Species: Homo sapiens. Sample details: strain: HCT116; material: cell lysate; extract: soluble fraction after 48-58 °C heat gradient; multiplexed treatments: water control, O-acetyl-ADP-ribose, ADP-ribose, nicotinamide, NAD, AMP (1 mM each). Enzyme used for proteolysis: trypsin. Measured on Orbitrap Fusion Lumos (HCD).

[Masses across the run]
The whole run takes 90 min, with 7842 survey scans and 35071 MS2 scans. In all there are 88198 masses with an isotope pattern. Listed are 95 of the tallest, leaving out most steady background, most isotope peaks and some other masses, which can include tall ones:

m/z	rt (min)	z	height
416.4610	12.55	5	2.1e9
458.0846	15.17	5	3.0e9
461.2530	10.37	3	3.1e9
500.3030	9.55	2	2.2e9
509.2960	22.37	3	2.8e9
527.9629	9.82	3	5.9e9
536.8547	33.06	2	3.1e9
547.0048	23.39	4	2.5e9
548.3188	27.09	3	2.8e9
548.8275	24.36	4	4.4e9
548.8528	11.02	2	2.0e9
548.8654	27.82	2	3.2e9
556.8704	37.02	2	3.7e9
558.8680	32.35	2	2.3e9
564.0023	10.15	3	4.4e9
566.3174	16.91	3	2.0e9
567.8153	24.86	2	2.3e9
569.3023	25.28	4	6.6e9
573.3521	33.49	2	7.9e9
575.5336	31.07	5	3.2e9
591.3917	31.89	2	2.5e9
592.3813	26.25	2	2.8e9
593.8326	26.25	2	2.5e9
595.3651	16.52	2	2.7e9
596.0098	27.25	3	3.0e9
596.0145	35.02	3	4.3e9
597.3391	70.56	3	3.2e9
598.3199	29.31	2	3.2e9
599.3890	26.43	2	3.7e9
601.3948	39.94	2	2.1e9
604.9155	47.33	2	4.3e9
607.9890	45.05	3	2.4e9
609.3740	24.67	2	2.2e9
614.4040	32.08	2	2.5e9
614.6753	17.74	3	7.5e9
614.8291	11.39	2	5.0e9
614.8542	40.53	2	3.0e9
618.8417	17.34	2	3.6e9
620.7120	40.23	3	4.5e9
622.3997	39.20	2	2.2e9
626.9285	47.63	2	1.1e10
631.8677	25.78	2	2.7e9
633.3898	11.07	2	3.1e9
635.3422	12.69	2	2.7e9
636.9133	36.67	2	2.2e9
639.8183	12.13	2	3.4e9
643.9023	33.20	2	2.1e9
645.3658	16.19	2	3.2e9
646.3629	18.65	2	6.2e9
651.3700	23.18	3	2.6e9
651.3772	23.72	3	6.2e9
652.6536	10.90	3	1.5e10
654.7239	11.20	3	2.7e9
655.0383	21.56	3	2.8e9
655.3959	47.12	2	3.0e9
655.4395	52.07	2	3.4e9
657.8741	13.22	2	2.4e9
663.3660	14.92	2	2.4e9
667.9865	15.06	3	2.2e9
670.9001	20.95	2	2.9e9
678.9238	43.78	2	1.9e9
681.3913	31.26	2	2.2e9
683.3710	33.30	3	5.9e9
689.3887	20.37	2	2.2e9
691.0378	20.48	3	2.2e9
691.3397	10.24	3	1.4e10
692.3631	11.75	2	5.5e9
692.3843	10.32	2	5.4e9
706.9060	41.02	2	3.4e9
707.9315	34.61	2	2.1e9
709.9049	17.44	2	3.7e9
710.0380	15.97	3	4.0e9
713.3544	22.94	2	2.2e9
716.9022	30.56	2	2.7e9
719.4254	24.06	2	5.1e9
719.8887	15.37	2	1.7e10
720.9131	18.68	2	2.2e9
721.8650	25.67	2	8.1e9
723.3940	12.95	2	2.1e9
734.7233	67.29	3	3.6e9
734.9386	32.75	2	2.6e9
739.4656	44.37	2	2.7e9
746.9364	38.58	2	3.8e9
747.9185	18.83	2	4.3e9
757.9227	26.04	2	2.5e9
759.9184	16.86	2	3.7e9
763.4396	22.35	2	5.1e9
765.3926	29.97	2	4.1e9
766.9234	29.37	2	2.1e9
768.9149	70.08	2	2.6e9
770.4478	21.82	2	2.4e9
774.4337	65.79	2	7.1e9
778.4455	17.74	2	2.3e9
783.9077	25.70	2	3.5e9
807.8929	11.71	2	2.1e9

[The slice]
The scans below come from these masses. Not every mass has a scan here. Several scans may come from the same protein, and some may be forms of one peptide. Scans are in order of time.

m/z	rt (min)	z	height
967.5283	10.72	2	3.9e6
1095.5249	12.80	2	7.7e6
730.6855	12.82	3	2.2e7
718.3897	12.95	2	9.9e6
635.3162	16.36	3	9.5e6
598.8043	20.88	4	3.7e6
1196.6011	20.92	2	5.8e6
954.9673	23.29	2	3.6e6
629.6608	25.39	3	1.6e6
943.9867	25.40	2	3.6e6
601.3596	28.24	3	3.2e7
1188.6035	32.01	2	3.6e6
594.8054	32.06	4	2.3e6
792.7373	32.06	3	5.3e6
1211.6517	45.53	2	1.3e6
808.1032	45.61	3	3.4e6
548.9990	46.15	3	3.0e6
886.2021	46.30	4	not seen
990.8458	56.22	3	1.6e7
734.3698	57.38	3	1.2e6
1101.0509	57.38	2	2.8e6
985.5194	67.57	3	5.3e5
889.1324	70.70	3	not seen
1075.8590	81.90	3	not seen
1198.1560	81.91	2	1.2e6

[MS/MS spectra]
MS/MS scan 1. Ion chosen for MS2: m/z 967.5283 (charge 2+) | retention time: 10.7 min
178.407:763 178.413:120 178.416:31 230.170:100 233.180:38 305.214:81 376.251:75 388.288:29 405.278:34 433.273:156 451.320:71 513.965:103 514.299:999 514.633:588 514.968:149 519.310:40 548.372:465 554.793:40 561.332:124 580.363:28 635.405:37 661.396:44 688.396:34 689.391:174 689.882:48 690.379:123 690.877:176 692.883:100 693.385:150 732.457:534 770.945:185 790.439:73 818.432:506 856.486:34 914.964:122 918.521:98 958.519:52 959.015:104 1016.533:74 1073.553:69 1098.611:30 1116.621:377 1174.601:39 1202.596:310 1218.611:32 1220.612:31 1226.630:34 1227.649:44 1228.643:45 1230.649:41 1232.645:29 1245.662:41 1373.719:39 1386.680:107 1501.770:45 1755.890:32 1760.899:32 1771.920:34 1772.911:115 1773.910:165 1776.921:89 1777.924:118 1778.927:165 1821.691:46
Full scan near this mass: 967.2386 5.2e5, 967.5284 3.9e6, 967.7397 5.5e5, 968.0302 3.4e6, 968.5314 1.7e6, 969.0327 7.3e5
Peptide matches:
* (tmtpro)-QQQEPTGEPSPK(tmtpro), 0.99
Fragment assignments:
mz,ion
451.32,y(1)
548.37,y(2)
635.41,y(3)
732.46,y(4)
918.52,y(6)
1116.62,y(8)
1245.66,y(9)
1373.72,y(10)
1501.77,y(11)
433.27,b(1)
561.33,b(2)
689.39,b(3)
818.43,b(4)
1016.53,b(6)
1073.55,b(7)
1202.60,b(8)
1386.68,b(10)
1098.61,y(8)-H2O
1227.65,y(9)-H2O
1228.64,y(9)-NH3
405.28,a(1)
661.40,a(3)
790.44,a(4)
1174.60,a(8)
958.52,prec-H2O++
959.02,prec-NH3++
305.21,cleaved tag

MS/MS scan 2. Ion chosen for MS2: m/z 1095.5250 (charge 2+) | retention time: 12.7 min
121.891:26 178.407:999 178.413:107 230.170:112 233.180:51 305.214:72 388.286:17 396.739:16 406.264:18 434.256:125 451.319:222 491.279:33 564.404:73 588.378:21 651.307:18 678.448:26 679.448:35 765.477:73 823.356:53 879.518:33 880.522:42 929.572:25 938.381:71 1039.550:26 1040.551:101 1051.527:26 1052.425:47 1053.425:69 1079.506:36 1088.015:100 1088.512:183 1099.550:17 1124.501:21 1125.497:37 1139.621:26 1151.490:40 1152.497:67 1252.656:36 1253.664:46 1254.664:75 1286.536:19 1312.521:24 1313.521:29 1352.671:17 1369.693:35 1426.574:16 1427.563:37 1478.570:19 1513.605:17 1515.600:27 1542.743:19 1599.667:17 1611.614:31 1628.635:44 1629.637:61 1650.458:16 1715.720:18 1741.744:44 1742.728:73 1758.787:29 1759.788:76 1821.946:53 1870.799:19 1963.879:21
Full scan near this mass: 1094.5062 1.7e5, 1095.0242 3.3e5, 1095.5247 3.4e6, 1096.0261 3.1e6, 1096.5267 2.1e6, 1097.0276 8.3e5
Peptide matches:
* (tmtpro)-EGC(cam)GDDNVC(cam)NSNLK(tmtpro), 0.99
Fragment assignments:
mz,ion
451.32,y(1)
564.40,y(2)
678.45,y(3)
765.48,y(4)
879.52,y(5)
1039.55,y(6)
1252.66,y(8)
434.26,b(1)
491.28,b(2)
651.31,b(3)
823.36,b(5)
938.38,b(6)
1052.43,b(7)
1151.49,b(8)
406.26,a(1)
305.21,cleaved tag
1253.66,y(8) 13C

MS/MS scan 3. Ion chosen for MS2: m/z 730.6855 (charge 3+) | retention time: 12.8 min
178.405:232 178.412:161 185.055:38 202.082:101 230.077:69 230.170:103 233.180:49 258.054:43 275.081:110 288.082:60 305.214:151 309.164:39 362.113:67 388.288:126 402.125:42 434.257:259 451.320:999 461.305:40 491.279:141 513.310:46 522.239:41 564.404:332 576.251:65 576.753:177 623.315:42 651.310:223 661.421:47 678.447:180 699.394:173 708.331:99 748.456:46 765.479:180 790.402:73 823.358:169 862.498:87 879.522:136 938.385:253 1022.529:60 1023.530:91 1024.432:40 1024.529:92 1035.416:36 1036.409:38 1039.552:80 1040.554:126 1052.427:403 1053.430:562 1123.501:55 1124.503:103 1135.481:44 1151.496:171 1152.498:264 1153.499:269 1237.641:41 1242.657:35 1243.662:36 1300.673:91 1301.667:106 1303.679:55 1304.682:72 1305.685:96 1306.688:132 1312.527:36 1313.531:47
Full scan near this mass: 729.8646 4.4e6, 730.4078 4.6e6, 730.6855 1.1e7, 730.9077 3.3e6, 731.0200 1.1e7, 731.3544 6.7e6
Same neutral mass as scan 2, in a different charge state and at about the same time. Shared peaks include scan 2's b(7), b(8), y(1), y(2), y(3), y(4), y(5) and y(6).
Peptide matches:
* (tmtpro)-EGC(cam)GDDNVC(cam)NSNLK(tmtpro), 0.99
Fragment assignments:
mz,ion
451.32,y(1)
564.40,y(2)
678.45,y(3)
765.48,y(4)
879.52,y(5)
1039.55,y(6)
434.26,b(1)
491.28,b(2)
651.31,b(3)
708.33,b(4)
823.36,b(5)
938.39,b(6)
1052.43,b(7)
1151.50,b(8)
661.42,y(3)-NH3
748.46,y(4)-NH3
862.50,y(5)-NH3
1022.53,y(6)-NH3
623.32,a(3)
1024.43,a(7)
1123.50,a(8)
202.08,NS internal
230.08,DN internal
275.08,C(cam)N internal
288.08,GDD internal
362.11,C(cam)NS internal
402.13,GDDN internal
305.21,cleaved tag

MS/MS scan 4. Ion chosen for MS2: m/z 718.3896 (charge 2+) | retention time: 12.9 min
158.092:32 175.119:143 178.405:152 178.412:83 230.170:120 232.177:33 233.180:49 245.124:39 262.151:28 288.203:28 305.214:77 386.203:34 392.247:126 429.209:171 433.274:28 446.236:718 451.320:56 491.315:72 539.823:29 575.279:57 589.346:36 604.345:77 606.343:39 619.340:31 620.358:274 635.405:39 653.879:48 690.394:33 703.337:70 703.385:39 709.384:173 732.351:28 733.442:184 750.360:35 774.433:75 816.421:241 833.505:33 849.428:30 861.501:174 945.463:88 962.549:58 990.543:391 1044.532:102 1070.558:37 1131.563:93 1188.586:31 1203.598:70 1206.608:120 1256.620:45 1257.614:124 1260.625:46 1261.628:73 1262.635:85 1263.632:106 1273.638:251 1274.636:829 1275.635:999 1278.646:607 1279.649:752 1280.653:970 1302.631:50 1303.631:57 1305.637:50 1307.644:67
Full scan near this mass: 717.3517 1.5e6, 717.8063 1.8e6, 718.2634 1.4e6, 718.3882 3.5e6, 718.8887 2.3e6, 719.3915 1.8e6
Peptide matches:
* (tmtpro)-SVEIQEPSSR, 0.99
Fragment assignments:
mz,ion
175.12,y(1)
262.15,y(2)
446.24,y(4)
575.28,y(5)
703.34,y(6)
816.42,y(7)
945.46,y(8)
1044.53,y(9)
392.25,b(1)
491.32,b(2)
620.36,b(3)
733.44,b(4)
861.50,b(5)
990.54,b(6)
158.09,y(1)-NH3
245.12,y(2)-NH3
429.21,y(4)-NH3
833.51,a(5)
962.55,a(6)
709.38,prec-H2O++
305.21,cleaved tag

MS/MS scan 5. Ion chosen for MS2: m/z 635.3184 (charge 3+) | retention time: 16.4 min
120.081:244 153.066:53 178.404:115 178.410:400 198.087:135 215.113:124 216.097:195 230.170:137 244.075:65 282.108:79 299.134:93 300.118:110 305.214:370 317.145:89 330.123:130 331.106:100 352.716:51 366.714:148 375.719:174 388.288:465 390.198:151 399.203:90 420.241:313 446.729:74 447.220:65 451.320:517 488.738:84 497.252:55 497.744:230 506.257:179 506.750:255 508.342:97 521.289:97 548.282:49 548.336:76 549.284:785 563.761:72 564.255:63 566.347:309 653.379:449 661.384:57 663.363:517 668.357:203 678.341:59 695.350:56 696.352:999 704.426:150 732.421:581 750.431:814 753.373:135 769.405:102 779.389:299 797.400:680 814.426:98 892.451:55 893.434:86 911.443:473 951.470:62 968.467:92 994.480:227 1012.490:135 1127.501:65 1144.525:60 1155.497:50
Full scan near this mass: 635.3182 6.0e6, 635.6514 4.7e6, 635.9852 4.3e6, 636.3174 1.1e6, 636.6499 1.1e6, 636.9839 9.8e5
Peptide matches:
* (tmtpro)-DEFTNTC(cam)PS(-h2o)DK(tmtpro), 0.35
* (tmtpro)-DEFTNT(-h2o)C(cam)PSDK(tmtpro), 0.10
* (tmtpro)-DEFTNTC(cam)PSD(-h2o)K(tmtpro), 0.05
* another sequence or form, 0.50
The peaks do not settle the modification site.
Fragment assignments under the best match:
mz,ion
451.32,y(1)
566.35,y(2)
732.42,y(4)
366.71,y(4)++
892.45,y(5)
446.73,y(5)++
497.25,y(6)++
420.24,b(1)
549.28,b(2)
696.35,b(3)
797.40,b(4)
911.44,b(5)
1012.49,b(6)
548.34,y(2)-H2O
488.74,y(6)-NH3++
779.39,b(4)-H2O
893.43,b(5)-H2O
994.48,b(6)-H2O
1155.50,b(7)-NH3
521.29,a(2)
668.36,a(3)
769.41,a(4)
198.09,TN-H2O internal
216.10,TN internal
282.11,PS(-h2o)D internal
299.13,TNT-H2O internal
317.15,TNT internal
120.08,imm F
305.21,cleaved tag

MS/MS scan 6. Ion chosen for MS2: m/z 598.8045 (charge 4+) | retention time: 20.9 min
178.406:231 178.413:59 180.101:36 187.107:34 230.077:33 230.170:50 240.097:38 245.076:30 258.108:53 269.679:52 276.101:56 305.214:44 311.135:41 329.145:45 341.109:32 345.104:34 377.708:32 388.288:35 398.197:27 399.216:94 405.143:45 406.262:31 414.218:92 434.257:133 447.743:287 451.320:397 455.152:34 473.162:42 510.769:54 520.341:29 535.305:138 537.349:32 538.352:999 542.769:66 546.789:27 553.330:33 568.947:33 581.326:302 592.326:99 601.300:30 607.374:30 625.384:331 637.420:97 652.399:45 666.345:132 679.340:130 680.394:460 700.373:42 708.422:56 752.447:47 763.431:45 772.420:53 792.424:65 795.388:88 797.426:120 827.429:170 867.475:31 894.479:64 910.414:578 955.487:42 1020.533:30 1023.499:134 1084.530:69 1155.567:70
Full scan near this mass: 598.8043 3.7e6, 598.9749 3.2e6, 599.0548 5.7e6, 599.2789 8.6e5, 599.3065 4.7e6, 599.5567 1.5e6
Peptide matches:
* (tmtpro)-EFVM(ox)QEAQQNDDVSK(tmtpro), 0.99
Fragment assignments:
mz,ion
451.32,y(1)
538.35,y(2)
269.68,y(2)++
637.42,y(3)
752.45,y(4)
867.48,y(5)
434.26,b(1)
581.33,b(2)
680.39,b(3)
827.43,b(4)
955.49,b(5)
1084.53,b(6)
1155.57,b(7)
520.34,y(2)-H2O
763.43,b(4)-CH4SO
1020.53,b(6)-CH4SO
406.26,a(1)
553.33,a(2)
652.40,a(3)
187.11,VS internal
230.08,ND internal
240.10,QE-H2O internal
258.11,QE internal
276.10,M(ox)Q internal
311.14,QEA-H2O internal
329.15,QEA internal
345.10,NDD internal
405.14,M(ox)QE internal
473.16,QNDD internal
305.21,cleaved tag

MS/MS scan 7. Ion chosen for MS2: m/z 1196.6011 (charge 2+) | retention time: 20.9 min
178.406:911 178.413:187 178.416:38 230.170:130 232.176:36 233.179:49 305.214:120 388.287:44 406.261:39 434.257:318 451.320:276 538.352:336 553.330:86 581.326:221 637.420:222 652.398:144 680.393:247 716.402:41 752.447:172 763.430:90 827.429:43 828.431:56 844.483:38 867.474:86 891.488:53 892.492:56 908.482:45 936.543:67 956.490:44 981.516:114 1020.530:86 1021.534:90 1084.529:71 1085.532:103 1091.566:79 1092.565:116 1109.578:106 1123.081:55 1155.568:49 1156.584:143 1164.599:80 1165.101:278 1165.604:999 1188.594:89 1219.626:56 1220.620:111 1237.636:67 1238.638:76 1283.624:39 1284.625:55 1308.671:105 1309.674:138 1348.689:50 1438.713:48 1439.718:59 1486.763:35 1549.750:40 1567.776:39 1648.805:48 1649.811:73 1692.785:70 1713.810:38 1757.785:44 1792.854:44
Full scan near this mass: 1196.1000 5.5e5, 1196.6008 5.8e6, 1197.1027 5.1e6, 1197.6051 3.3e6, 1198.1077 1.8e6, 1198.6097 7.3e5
Same neutral mass as scan 6, at another charge and at about the same time. Shared peaks include scan 6's b(4), b(6), b(7), y(1), y(2), y(3), y(4) and y(5).
Peptide matches:
* (tmtpro)-EFVM(ox)QEAQQNDDVSK(tmtpro), 0.99
Fragment assignments:
mz,ion
451.32,y(1)
538.35,y(2)
637.42,y(3)
752.45,y(4)
867.47,y(5)
981.52,y(6)
1109.58,y(7)
1237.64,y(8)
1308.67,y(9)
434.26,b(1)
581.33,b(2)
680.39,b(3)
827.43,b(4)
1084.53,b(6)
1155.57,b(7)
1283.62,b(8)
1091.57,y(7)-H2O
1219.63,y(8)-H2O
1648.81,y(12)-CH4SO
763.43,b(4)-CH4SO
891.49,b(5)-CH4SO
1020.53,b(6)-CH4SO
406.26,a(1)
553.33,a(2)
652.40,a(3)
1164.60,prec-CH4SO++
305.21,cleaved tag
892.49,b(5)-CH4SO 13C
1021.53,b(6)-CH4SO 13C
1238.64,y(8) 13C
1284.63,b(8) 13C
1309.67,y(9) 13C
1649.81,y(12)-CH4SO 13C

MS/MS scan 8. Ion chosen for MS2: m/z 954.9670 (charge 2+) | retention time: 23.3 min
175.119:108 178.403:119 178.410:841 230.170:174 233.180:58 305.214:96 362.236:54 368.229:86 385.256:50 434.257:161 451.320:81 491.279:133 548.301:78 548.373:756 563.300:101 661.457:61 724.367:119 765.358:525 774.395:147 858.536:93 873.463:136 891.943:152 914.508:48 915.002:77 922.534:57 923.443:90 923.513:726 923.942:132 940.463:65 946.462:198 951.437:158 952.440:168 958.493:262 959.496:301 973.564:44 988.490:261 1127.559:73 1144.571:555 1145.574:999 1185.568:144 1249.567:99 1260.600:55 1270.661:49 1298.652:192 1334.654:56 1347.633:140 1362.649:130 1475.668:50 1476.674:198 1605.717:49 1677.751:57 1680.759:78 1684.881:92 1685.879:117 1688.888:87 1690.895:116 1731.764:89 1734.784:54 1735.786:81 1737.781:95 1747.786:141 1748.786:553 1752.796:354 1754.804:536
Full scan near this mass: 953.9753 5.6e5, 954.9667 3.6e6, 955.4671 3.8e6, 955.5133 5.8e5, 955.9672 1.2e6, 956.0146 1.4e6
Peptide matches:
* (tmtpro)-EESDWPASGSSSPLR, 0.90
Fragment assignments:
mz,ion
175.12,y(1)
385.26,y(3)
958.49,y(10)
1144.57,y(11)
1475.67,y(14)
434.26,b(1)
563.30,b(2)
765.36,b(4)
951.44,b(5)
368.23,y(3)-NH3
923.44,a(5)
305.21,cleaved tag
952.44,b(5) 13C
959.50,y(10) 13C

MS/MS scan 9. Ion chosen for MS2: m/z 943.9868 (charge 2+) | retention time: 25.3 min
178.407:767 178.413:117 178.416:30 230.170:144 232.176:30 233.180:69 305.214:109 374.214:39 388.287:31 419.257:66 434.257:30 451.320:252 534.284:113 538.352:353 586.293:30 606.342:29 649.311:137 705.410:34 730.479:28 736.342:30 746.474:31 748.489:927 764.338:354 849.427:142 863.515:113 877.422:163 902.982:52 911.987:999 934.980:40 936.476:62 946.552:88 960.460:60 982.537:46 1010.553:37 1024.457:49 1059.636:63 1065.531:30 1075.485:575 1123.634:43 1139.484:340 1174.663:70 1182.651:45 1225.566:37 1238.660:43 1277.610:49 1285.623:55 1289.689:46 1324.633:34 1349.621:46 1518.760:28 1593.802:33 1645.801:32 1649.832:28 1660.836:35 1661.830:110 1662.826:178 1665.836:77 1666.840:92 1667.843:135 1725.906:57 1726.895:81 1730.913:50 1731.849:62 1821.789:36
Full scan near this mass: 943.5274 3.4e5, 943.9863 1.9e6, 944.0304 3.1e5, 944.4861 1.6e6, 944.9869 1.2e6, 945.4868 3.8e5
Peptide matches:
* (tmtpro)-NDDDIM(ox)DPISK(tmtpro), 0.99
Fragment assignments:
mz,ion
451.32,y(1)
538.35,y(2)
748.49,y(4)
863.52,y(5)
1010.55,y(6)
1123.63,y(7)
1238.66,y(8)
419.26,b(1)
534.28,b(2)
649.31,b(3)
764.34,b(4)
877.42,b(5)
1024.46,b(6)
1139.48,b(7)
1349.62,b(9)
730.48,y(4)-H2O
946.55,y(6)-CH4SO
1059.64,y(7)-CH4SO
1174.66,y(8)-CH4SO
1289.69,y(9)-CH4SO
960.46,b(6)-CH4SO
1075.49,b(7)-CH4SO
1285.62,b(9)-CH4SO
736.34,a(4)
849.43,a(5)
911.99,prec-CH4SO++
934.98,prec-H2O++
305.21,cleaved tag

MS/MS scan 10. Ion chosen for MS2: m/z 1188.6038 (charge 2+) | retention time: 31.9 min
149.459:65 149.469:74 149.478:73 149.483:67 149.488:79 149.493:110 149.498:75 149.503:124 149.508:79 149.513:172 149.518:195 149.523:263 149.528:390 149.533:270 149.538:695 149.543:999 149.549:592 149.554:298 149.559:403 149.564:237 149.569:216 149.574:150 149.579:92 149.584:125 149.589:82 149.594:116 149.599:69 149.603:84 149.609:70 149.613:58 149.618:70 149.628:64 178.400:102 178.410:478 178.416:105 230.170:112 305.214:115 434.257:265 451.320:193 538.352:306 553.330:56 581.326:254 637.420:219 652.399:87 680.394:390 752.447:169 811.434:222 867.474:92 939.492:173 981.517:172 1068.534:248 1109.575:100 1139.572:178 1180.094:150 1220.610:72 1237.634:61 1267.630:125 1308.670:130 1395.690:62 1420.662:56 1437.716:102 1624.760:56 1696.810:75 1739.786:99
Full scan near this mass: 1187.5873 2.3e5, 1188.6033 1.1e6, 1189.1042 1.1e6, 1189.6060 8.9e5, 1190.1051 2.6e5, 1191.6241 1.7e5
Against scan 7, this peptide measures about 15.99 Da lighter. Shared peaks include that scan's y(2), y(3), y(4), y(5), y(6), y(7), y(8) and y(9). Shifted by that mass: scan 7's b(4) to 811.43, b(6) to 1068.53, b(7) to 1139.57, b(8) to 1267.63.
Peptide matches:
* (tmtpro)-EFVMQEAQQNDDVSK(tmtpro), 0.99
Fragment assignments:
mz,ion
451.32,y(1)
538.35,y(2)
637.42,y(3)
752.45,y(4)
867.47,y(5)
981.52,y(6)
1109.58,y(7)
1237.63,y(8)
1308.67,y(9)
1437.72,y(10)
1696.81,y(12)
434.26,b(1)
581.33,b(2)
680.39,b(3)
811.43,b(4)
939.49,b(5)
1068.53,b(6)
1139.57,b(7)
1267.63,b(8)
1395.69,b(9)
1624.76,b(11)
1739.79,b(12)
1220.61,y(8)-NH3
553.33,a(2)
652.40,a(3)
1180.09,prec-NH3++
305.21,cleaved tag

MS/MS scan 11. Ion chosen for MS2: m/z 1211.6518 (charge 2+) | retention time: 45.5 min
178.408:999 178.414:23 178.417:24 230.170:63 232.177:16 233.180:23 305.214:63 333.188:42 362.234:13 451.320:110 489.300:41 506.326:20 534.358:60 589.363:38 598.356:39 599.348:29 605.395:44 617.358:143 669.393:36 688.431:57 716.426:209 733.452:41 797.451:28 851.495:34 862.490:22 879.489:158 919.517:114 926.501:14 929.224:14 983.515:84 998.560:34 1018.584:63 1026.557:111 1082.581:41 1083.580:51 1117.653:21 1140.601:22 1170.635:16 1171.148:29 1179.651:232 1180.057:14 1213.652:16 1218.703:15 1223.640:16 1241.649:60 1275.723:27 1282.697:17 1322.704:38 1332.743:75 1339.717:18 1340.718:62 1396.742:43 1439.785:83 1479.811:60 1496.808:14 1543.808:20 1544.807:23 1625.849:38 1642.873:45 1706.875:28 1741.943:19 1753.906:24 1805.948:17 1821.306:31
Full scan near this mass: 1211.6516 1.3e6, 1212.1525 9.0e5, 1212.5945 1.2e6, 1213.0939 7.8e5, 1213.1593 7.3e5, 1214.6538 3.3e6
Peptide matches:
* (tmtpro)-PSQVYFGGTVVGEQAM(ox)K(tmtpro), 0.99
Fragment assignments:
mz,ion
451.32,y(1)
598.36,y(2)
669.39,y(3)
797.45,y(4)
926.50,y(5)
983.52,y(6)
1082.58,y(7)
1282.70,y(9)
1339.72,y(10)
1396.74,y(11)
1543.81,y(12)
1706.88,y(13)
1805.95,y(14)
489.30,b(2)
617.36,b(3)
716.43,b(4)
879.49,b(5)
1026.56,b(6)
1083.58,b(7)
1140.60,b(8)
1241.65,b(9)
1340.72,b(10)
1439.79,b(11)
1496.81,b(12)
1625.85,b(13)
1753.91,b(14)
534.36,y(2)-CH4SO
605.40,y(3)-CH4SO
733.45,y(4)-CH4SO
862.49,y(5)-CH4SO
919.52,y(6)-CH4SO
1018.58,y(7)-CH4SO
1117.65,y(8)-CH4SO
1218.70,y(9)-CH4SO
1275.72,y(10)-CH4SO
1332.74,y(11)-CH4SO
1479.81,y(12)-CH4SO
1642.87,y(13)-CH4SO
1741.94,y(14)-CH4SO
599.35,b(3)-H2O
1223.64,b(9)-H2O
1322.70,b(10)-H2O
589.36,a(3)
688.43,a(4)
851.50,a(5)
998.56,a(6)
1213.65,a(9)
1179.65,prec-CH4SO++
305.21,cleaved tag
1544.81,y(12) 13C

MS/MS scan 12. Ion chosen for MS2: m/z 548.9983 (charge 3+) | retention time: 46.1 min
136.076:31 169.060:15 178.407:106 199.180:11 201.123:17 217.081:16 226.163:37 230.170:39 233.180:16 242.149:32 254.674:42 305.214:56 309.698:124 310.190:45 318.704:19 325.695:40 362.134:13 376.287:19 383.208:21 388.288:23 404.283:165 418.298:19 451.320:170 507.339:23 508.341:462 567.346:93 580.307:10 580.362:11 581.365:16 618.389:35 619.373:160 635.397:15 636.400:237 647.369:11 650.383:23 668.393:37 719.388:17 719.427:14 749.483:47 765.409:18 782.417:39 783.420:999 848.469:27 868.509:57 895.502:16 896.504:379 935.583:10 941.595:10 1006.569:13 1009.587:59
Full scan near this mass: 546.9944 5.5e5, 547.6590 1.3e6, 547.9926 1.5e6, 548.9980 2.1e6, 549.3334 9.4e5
Peptide matches:
* (tmtpro)-VYTDIIQGK(tmtpro), 0.99
Fragment assignments:
mz,ion
451.32,y(1)
226.16,y(1)++
508.34,y(2)
254.67,y(2)++
636.40,y(3)
318.70,y(3)++
749.48,y(4)
404.28,b(1)
567.35,b(2)
668.39,b(3)
783.42,b(4)
896.50,b(5)
1009.59,b(6)
618.39,y(3)-H2O
619.37,y(3)-NH3
310.19,y(3)-NH3++
650.38,b(3)-H2O
765.41,b(4)-H2O
376.29,a(1)
868.51,a(5)
217.08,TD internal
242.15,IQ internal
136.08,imm Y
305.21,cleaved tag

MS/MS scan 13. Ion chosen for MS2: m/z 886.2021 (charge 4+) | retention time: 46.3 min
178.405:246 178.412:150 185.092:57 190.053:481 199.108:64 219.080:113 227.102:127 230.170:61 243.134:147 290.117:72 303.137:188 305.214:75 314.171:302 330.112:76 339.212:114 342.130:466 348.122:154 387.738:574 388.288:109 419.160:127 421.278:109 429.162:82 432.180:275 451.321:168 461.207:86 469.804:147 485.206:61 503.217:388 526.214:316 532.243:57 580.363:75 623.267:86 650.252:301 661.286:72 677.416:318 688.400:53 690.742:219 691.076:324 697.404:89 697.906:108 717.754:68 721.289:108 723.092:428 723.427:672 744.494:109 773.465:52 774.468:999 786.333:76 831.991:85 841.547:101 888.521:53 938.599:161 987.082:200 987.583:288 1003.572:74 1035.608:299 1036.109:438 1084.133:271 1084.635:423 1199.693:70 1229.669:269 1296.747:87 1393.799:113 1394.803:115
Peptide matches:
* (ac)-M(ox)LEAM(ox)AEPSPEDPPPTLK(tmtpro)PETQPPEK(tmtpro), 0.99
Fragment assignments:
mz,ion
451.32,y(1)
580.36,y(2)
677.42,y(3)
339.21,y(3)++
774.47,y(4)
387.74,y(4)++
1003.57,y(6)
1229.67,y(8)
987.08,y(12)++
1035.61,y(13)++
690.74,y(13)+++
1084.13,y(14)++
723.09,y(14)+++
190.05,b(1)
303.14,b(2)
432.18,b(3)
503.22,b(4)
650.25,b(5)
721.29,b(6)
485.21,b(4)-H2O
786.33,b(7)-CH4SO
185.09,PS internal
199.11,PT internal
219.08,AM(ox) internal
227.10,EP internal
243.13,LE internal
290.12,AM(ox)A internal
314.17,LEA internal
330.11,EAM(ox)-H2O internal
342.13,PED internal
348.12,EAM(ox) internal
419.16,EAM(ox)A internal
429.16,SPED internal
461.21,LEAM(ox) internal
526.21,PSPED internal
623.27,PSPEDP internal
744.49,PTLK(tmtpro) internal
841.55,PPTLK(tmtpro) internal
938.60,PPPTLK(tmtpro) internal
305.21,cleaved tag
691.08,y(13)+++ 13C
723.43,y(14)+++ 13C
987.58,y(12)++ 13C
1036.11,y(13)++ 13C
1084.64,y(14)++ 13C

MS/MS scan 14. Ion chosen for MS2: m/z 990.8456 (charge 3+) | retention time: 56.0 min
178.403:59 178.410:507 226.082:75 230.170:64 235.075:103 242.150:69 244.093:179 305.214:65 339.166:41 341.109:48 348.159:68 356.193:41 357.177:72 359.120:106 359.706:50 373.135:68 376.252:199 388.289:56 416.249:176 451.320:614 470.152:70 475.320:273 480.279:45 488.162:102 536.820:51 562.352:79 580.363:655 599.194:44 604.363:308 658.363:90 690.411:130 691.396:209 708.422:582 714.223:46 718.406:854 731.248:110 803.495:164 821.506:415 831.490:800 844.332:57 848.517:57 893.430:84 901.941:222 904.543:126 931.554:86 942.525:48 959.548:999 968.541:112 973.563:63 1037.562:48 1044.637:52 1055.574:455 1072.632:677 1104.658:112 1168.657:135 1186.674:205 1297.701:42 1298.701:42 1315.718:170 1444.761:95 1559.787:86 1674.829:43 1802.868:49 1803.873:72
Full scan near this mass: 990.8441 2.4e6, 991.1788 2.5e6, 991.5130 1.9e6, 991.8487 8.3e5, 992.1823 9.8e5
Peptide matches:
* (tmtpro)-AVENIQINEEDNEISM(ox)LQEK(tmtpro), 0.99
Fragment assignments:
mz,ion
451.32,y(1)
580.36,y(2)
708.42,y(3)
821.51,y(4)
968.54,y(5)
1055.57,y(6)
1168.66,y(7)
1297.70,y(8)
376.25,b(1)
475.32,b(2)
604.36,b(3)
718.41,b(4)
831.49,b(5)
959.55,b(6)
1072.63,b(7)
1186.67,b(8)
1315.72,b(9)
1444.76,b(10)
1559.79,b(11)
1802.87,b(13)
562.35,y(2)-H2O
690.41,y(3)-H2O
691.40,y(3)-NH3
803.50,y(4)-H2O
904.54,y(5)-CH4SO
1037.56,y(6)-H2O
1104.66,y(7)-CH4SO
942.53,b(6)-NH3
1298.70,b(9)-NH3
931.55,a(6)
1044.64,a(7)
226.08,EN-H2O internal
235.08,SM(ox) internal
242.15,IQ internal
244.09,EN internal
339.17,ENI-H2O internal
341.11,EDN-H2O internal
348.16,ISM(ox) internal
356.19,NIQ internal
357.18,ENI internal
359.12,EDN internal
373.14,NEE internal
488.16,NEED internal
305.21,cleaved tag
1803.87,b(13) 13C

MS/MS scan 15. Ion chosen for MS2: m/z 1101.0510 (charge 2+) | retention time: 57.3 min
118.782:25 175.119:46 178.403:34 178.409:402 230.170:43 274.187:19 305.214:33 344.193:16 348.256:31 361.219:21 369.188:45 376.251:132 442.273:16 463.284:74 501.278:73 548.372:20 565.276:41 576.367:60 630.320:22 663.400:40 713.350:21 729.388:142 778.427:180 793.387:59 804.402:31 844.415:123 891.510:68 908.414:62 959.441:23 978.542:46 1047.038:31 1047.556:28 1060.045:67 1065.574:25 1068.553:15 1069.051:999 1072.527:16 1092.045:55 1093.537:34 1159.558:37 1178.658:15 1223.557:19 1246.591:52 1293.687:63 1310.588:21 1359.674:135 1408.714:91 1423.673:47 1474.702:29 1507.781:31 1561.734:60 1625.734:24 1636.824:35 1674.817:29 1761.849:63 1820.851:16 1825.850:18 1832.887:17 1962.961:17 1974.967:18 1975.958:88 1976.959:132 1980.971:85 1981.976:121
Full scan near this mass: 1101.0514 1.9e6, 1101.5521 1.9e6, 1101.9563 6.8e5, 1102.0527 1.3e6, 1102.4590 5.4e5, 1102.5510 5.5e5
Peptide matches:
* (tmtpro)-ASLSDLSSLDDVEGM(ox)SVR, 0.99
Fragment assignments:
mz,ion
175.12,y(1)
274.19,y(2)
361.22,y(3)
565.28,y(5)
793.39,y(7)
908.41,y(8)
1223.56,y(11)
1310.59,y(12)
1423.67,y(13)
1625.73,y(15)
1825.85,y(17)
376.25,b(1)
463.28,b(2)
576.37,b(3)
663.40,b(4)
778.43,b(5)
891.51,b(6)
978.54,b(7)
1065.57,b(8)
1178.66,b(9)
1293.69,b(10)
1408.71,b(11)
1507.78,b(12)
1636.82,b(13)
344.19,y(3)-NH3
501.28,y(5)-CH4SO
630.32,y(6)-CH4SO
729.39,y(7)-CH4SO
844.42,y(8)-CH4SO
959.44,y(9)-CH4SO
1072.53,y(10)-CH4SO
1159.56,y(11)-CH4SO
1246.59,y(12)-CH4SO
1359.67,y(13)-CH4SO
1474.70,y(14)-CH4SO
1561.73,y(15)-CH4SO
1674.82,y(16)-CH4SO
1761.85,y(17)-CH4SO
1047.56,b(8)-H2O
348.26,a(1)
548.37,a(3)
1069.05,prec-CH4SO++
1092.05,prec-H2O++
305.21,cleaved tag

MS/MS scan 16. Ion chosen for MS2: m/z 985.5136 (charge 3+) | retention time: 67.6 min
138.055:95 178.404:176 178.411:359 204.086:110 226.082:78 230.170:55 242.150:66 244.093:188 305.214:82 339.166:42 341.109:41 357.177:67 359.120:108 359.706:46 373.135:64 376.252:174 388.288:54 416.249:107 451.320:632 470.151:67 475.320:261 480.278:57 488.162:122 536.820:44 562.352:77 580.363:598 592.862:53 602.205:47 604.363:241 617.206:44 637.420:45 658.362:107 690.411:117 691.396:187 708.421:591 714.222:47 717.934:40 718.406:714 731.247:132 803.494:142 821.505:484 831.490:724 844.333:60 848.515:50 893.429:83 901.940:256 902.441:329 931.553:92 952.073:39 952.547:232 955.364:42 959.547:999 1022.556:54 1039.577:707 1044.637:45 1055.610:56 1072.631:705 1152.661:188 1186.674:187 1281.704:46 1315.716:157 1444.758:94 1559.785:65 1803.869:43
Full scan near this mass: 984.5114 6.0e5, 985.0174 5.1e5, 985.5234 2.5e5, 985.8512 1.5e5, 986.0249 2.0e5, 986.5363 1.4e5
Against scan 14, the neutral mass is about 16.00 Da lighter. The peaks in common include scan 14's b(8), b(9), b(10), b(11), y(1), y(2), y(3) and y(4). Shifted by that mass: that scan's y(5) to 952.55, y(6) to 1039.58, y(7) to 1152.66, y(8) to 1281.70.
Peptide matches:
* (tmtpro)-AVENIQINEEDNEISMLQEK(tmtpro), 0.99
Fragment assignments:
mz,ion
451.32,y(1)
580.36,y(2)
708.42,y(3)
821.51,y(4)
952.55,y(5)
1039.58,y(6)
1152.66,y(7)
1281.70,y(8)
376.25,b(1)
475.32,b(2)
604.36,b(3)
718.41,b(4)
831.49,b(5)
959.55,b(6)
1072.63,b(7)
1186.67,b(8)
1315.72,b(9)
1444.76,b(10)
1559.79,b(11)
562.35,y(2)-H2O
690.41,y(3)-H2O
691.40,y(3)-NH3
803.49,y(4)-H2O
1022.56,y(6)-NH3
1055.61,b(7)-NH3
931.55,a(6)
1044.64,a(7)
226.08,EN-H2O internal
242.15,IQ internal
244.09,EN internal
339.17,ENI-H2O internal
341.11,EDN-H2O internal
357.18,ENI internal
359.12,EDN internal
373.14,NEE internal
488.16,NEED internal
305.21,cleaved tag

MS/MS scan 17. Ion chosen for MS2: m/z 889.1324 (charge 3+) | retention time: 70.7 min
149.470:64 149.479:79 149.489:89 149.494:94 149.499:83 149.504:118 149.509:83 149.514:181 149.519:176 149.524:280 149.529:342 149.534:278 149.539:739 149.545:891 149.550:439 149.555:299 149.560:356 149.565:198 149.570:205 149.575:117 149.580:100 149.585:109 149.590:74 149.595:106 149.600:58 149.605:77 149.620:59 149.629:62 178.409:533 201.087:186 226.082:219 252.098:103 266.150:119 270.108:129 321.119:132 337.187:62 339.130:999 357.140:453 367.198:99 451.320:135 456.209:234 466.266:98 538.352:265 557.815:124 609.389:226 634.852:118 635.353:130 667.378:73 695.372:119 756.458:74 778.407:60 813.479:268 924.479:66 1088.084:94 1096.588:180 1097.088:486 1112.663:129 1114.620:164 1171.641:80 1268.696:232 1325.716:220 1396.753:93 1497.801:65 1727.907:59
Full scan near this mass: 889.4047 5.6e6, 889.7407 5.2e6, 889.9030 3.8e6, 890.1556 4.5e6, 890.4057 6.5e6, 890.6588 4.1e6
Peptide matches:
* (ac)-ASSSVPPATVSAATAGPGPGFGFASK(tmtpro), 0.99
Fragment assignments:
mz,ion
451.32,y(1)
538.35,y(2)
609.39,y(3)
756.46,y(4)
813.48,y(5)
1114.62,y(8)
557.82,y(8)++
1171.64,y(9)
1268.70,y(10)
634.85,y(10)++
1325.72,y(11)
1396.75,y(12)
1497.80,y(13)
1096.59,y(21)++
201.09,b(2)
270.11,b(3)-H2O
357.14,b(4)-H2O
456.21,b(5)-H2O
266.15,PPA internal
367.20,PPAT internal
466.27,PPATV internal
635.35,y(10)++ 13C

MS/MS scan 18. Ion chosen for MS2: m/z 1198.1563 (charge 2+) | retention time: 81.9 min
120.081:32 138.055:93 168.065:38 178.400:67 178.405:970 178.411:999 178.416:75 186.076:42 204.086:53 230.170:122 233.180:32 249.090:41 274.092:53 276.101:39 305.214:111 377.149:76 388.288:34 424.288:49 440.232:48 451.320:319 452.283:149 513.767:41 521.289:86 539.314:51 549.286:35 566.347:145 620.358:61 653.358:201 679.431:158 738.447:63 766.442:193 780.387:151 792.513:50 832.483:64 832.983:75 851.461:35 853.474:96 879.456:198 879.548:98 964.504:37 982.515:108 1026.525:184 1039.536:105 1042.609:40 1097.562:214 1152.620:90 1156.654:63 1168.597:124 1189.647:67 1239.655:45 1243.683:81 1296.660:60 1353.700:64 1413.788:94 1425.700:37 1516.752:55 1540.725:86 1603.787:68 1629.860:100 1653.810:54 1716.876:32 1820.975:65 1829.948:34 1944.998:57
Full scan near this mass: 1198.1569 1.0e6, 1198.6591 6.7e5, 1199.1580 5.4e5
Peptide matches:
* (tmtpro)-FSNISEGLSNYSIIDK(tmtpro), 0.99
Fragment assignments:
mz,ion
451.32,y(1)
566.35,y(2)
679.43,y(3)
792.51,y(4)
879.55,y(5)
1042.61,y(6)
1156.65,y(7)
1243.68,y(8)
1413.79,y(10)
1629.86,y(12)
452.28,b(1)
539.31,b(2)
653.36,b(3)
766.44,b(4)
853.47,b(5)
982.52,b(6)
1039.54,b(7)
1152.62,b(8)
1239.66,b(9)
1353.70,b(10)
1516.75,b(11)
1603.79,b(12)
1716.88,b(13)
1829.95,b(14)
1945.00,b(15)
964.50,b(6)-H2O
424.29,a(1)
738.45,a(4)
1189.65,prec-NH3++
120.08,imm F
305.21,cleaved tag

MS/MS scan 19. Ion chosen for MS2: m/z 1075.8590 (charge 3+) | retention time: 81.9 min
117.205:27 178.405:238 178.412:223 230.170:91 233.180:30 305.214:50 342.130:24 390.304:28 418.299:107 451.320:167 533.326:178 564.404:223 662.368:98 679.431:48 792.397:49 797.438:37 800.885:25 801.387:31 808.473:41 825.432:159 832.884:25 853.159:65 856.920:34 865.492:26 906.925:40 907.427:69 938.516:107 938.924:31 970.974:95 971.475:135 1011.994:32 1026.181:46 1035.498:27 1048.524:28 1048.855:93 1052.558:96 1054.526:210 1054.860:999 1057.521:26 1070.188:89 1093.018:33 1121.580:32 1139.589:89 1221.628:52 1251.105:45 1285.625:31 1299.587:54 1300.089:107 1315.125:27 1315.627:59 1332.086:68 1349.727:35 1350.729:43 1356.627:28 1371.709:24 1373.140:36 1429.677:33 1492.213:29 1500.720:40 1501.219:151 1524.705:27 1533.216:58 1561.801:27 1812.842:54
Peptide matches: no confident match

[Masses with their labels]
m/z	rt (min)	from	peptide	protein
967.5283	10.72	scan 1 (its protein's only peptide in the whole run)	(tmtpro)-QQQEPTGEPSPK(tmtpro)	HMGA2 (rests on one peptide)
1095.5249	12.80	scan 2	(tmtpro)-EGC(cam)GDDNVC(cam)NSNLK(tmtpro)	ITGA6
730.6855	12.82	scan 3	(tmtpro)-EGC(cam)GDDNVC(cam)NSNLK(tmtpro)	ITGA6
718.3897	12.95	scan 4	(tmtpro)-SVEIQEPSSR	ITGA6
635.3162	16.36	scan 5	(tmtpro)-DEFTNTC(cam)PS(-h2o)DK(tmtpro) (only a guess)	CLIC4, if the peptide is right
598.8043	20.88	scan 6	(tmtpro)-EFVM(ox)QEAQQNDDVSK(tmtpro)	PPP4R3A
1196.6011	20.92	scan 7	(tmtpro)-EFVM(ox)QEAQQNDDVSK(tmtpro)	PPP4R3A
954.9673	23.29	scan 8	(tmtpro)-EESDWPASGSSSPLR	PHF23
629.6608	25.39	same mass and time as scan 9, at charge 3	(tmtpro)-NDDDIM(ox)DPISK(tmtpro)	PPP4R3A
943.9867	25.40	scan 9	(tmtpro)-NDDDIM(ox)DPISK(tmtpro)	PPP4R3A
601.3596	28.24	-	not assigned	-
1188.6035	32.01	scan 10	(tmtpro)-EFVMQEAQQNDDVSK(tmtpro)	PPP4R3A
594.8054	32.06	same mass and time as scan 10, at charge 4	(tmtpro)-EFVMQEAQQNDDVSK(tmtpro)	PPP4R3A
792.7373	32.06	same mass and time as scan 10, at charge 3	(tmtpro)-EFVMQEAQQNDDVSK(tmtpro)	PPP4R3A
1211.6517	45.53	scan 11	(tmtpro)-PSQVYFGGTVVGEQAM(ox)K(tmtpro)	ITGA6
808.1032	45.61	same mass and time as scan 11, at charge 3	(tmtpro)-PSQVYFGGTVVGEQAM(ox)K(tmtpro)	ITGA6
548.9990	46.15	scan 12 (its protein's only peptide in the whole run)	(tmtpro)-VYTDIIQGK(tmtpro)	COPS7B (rests on one peptide)
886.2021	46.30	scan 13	(ac)-M(ox)LEAM(ox)AEPSPEDPPPTLK(tmtpro)PETQPPEK(tmtpro)	PHF23
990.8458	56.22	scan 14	(tmtpro)-AVENIQINEEDNEISM(ox)LQEK(tmtpro)	KITLG
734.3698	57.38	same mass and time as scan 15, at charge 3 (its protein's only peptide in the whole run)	(tmtpro)-ASLSDLSSLDDVEGM(ox)SVR	RNF34 (rests on one peptide)
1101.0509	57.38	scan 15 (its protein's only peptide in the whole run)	(tmtpro)-ASLSDLSSLDDVEGM(ox)SVR	RNF34 (rests on one peptide)
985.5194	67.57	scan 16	(tmtpro)-AVENIQINEEDNEISMLQEK(tmtpro)	KITLG
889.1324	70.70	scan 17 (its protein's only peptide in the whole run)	(ac)-ASSSVPPATVSAATAGPGPGFGFASK(tmtpro)	PIP4K2C (rests on one peptide)
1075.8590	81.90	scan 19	not assigned	-
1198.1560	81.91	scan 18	(tmtpro)-FSNISEGLSNYSIIDK(tmtpro)	KITLG

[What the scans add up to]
- Scans 2, 3, 4 and 11: 3 peptides of Integrin alpha-6 (ITGA6, P23229). These scans cover residues 624-633, 663-676 and 844-860 of its 1130 residues.
- Scans 6, 7, 9 and 10: 2 peptides of Serine/threonine-protein phosphatase 4 regulatory subunit 3A (PPP4R3A, Q6IN85). These scans cover residues 398-412 and 705-715 of its 833 residues.
- Scans 8 and 13: 2 peptides of PHD finger protein 23 (PHF23, Q9BUL5). These scans cover residues 1-26 and 53-67 of its 403 residues.
- Scans 14, 16 and 18: 2 peptides of Kit ligand (KITLG, P21583). These scans cover residues 88-103 and 247-266 of its 273 residues.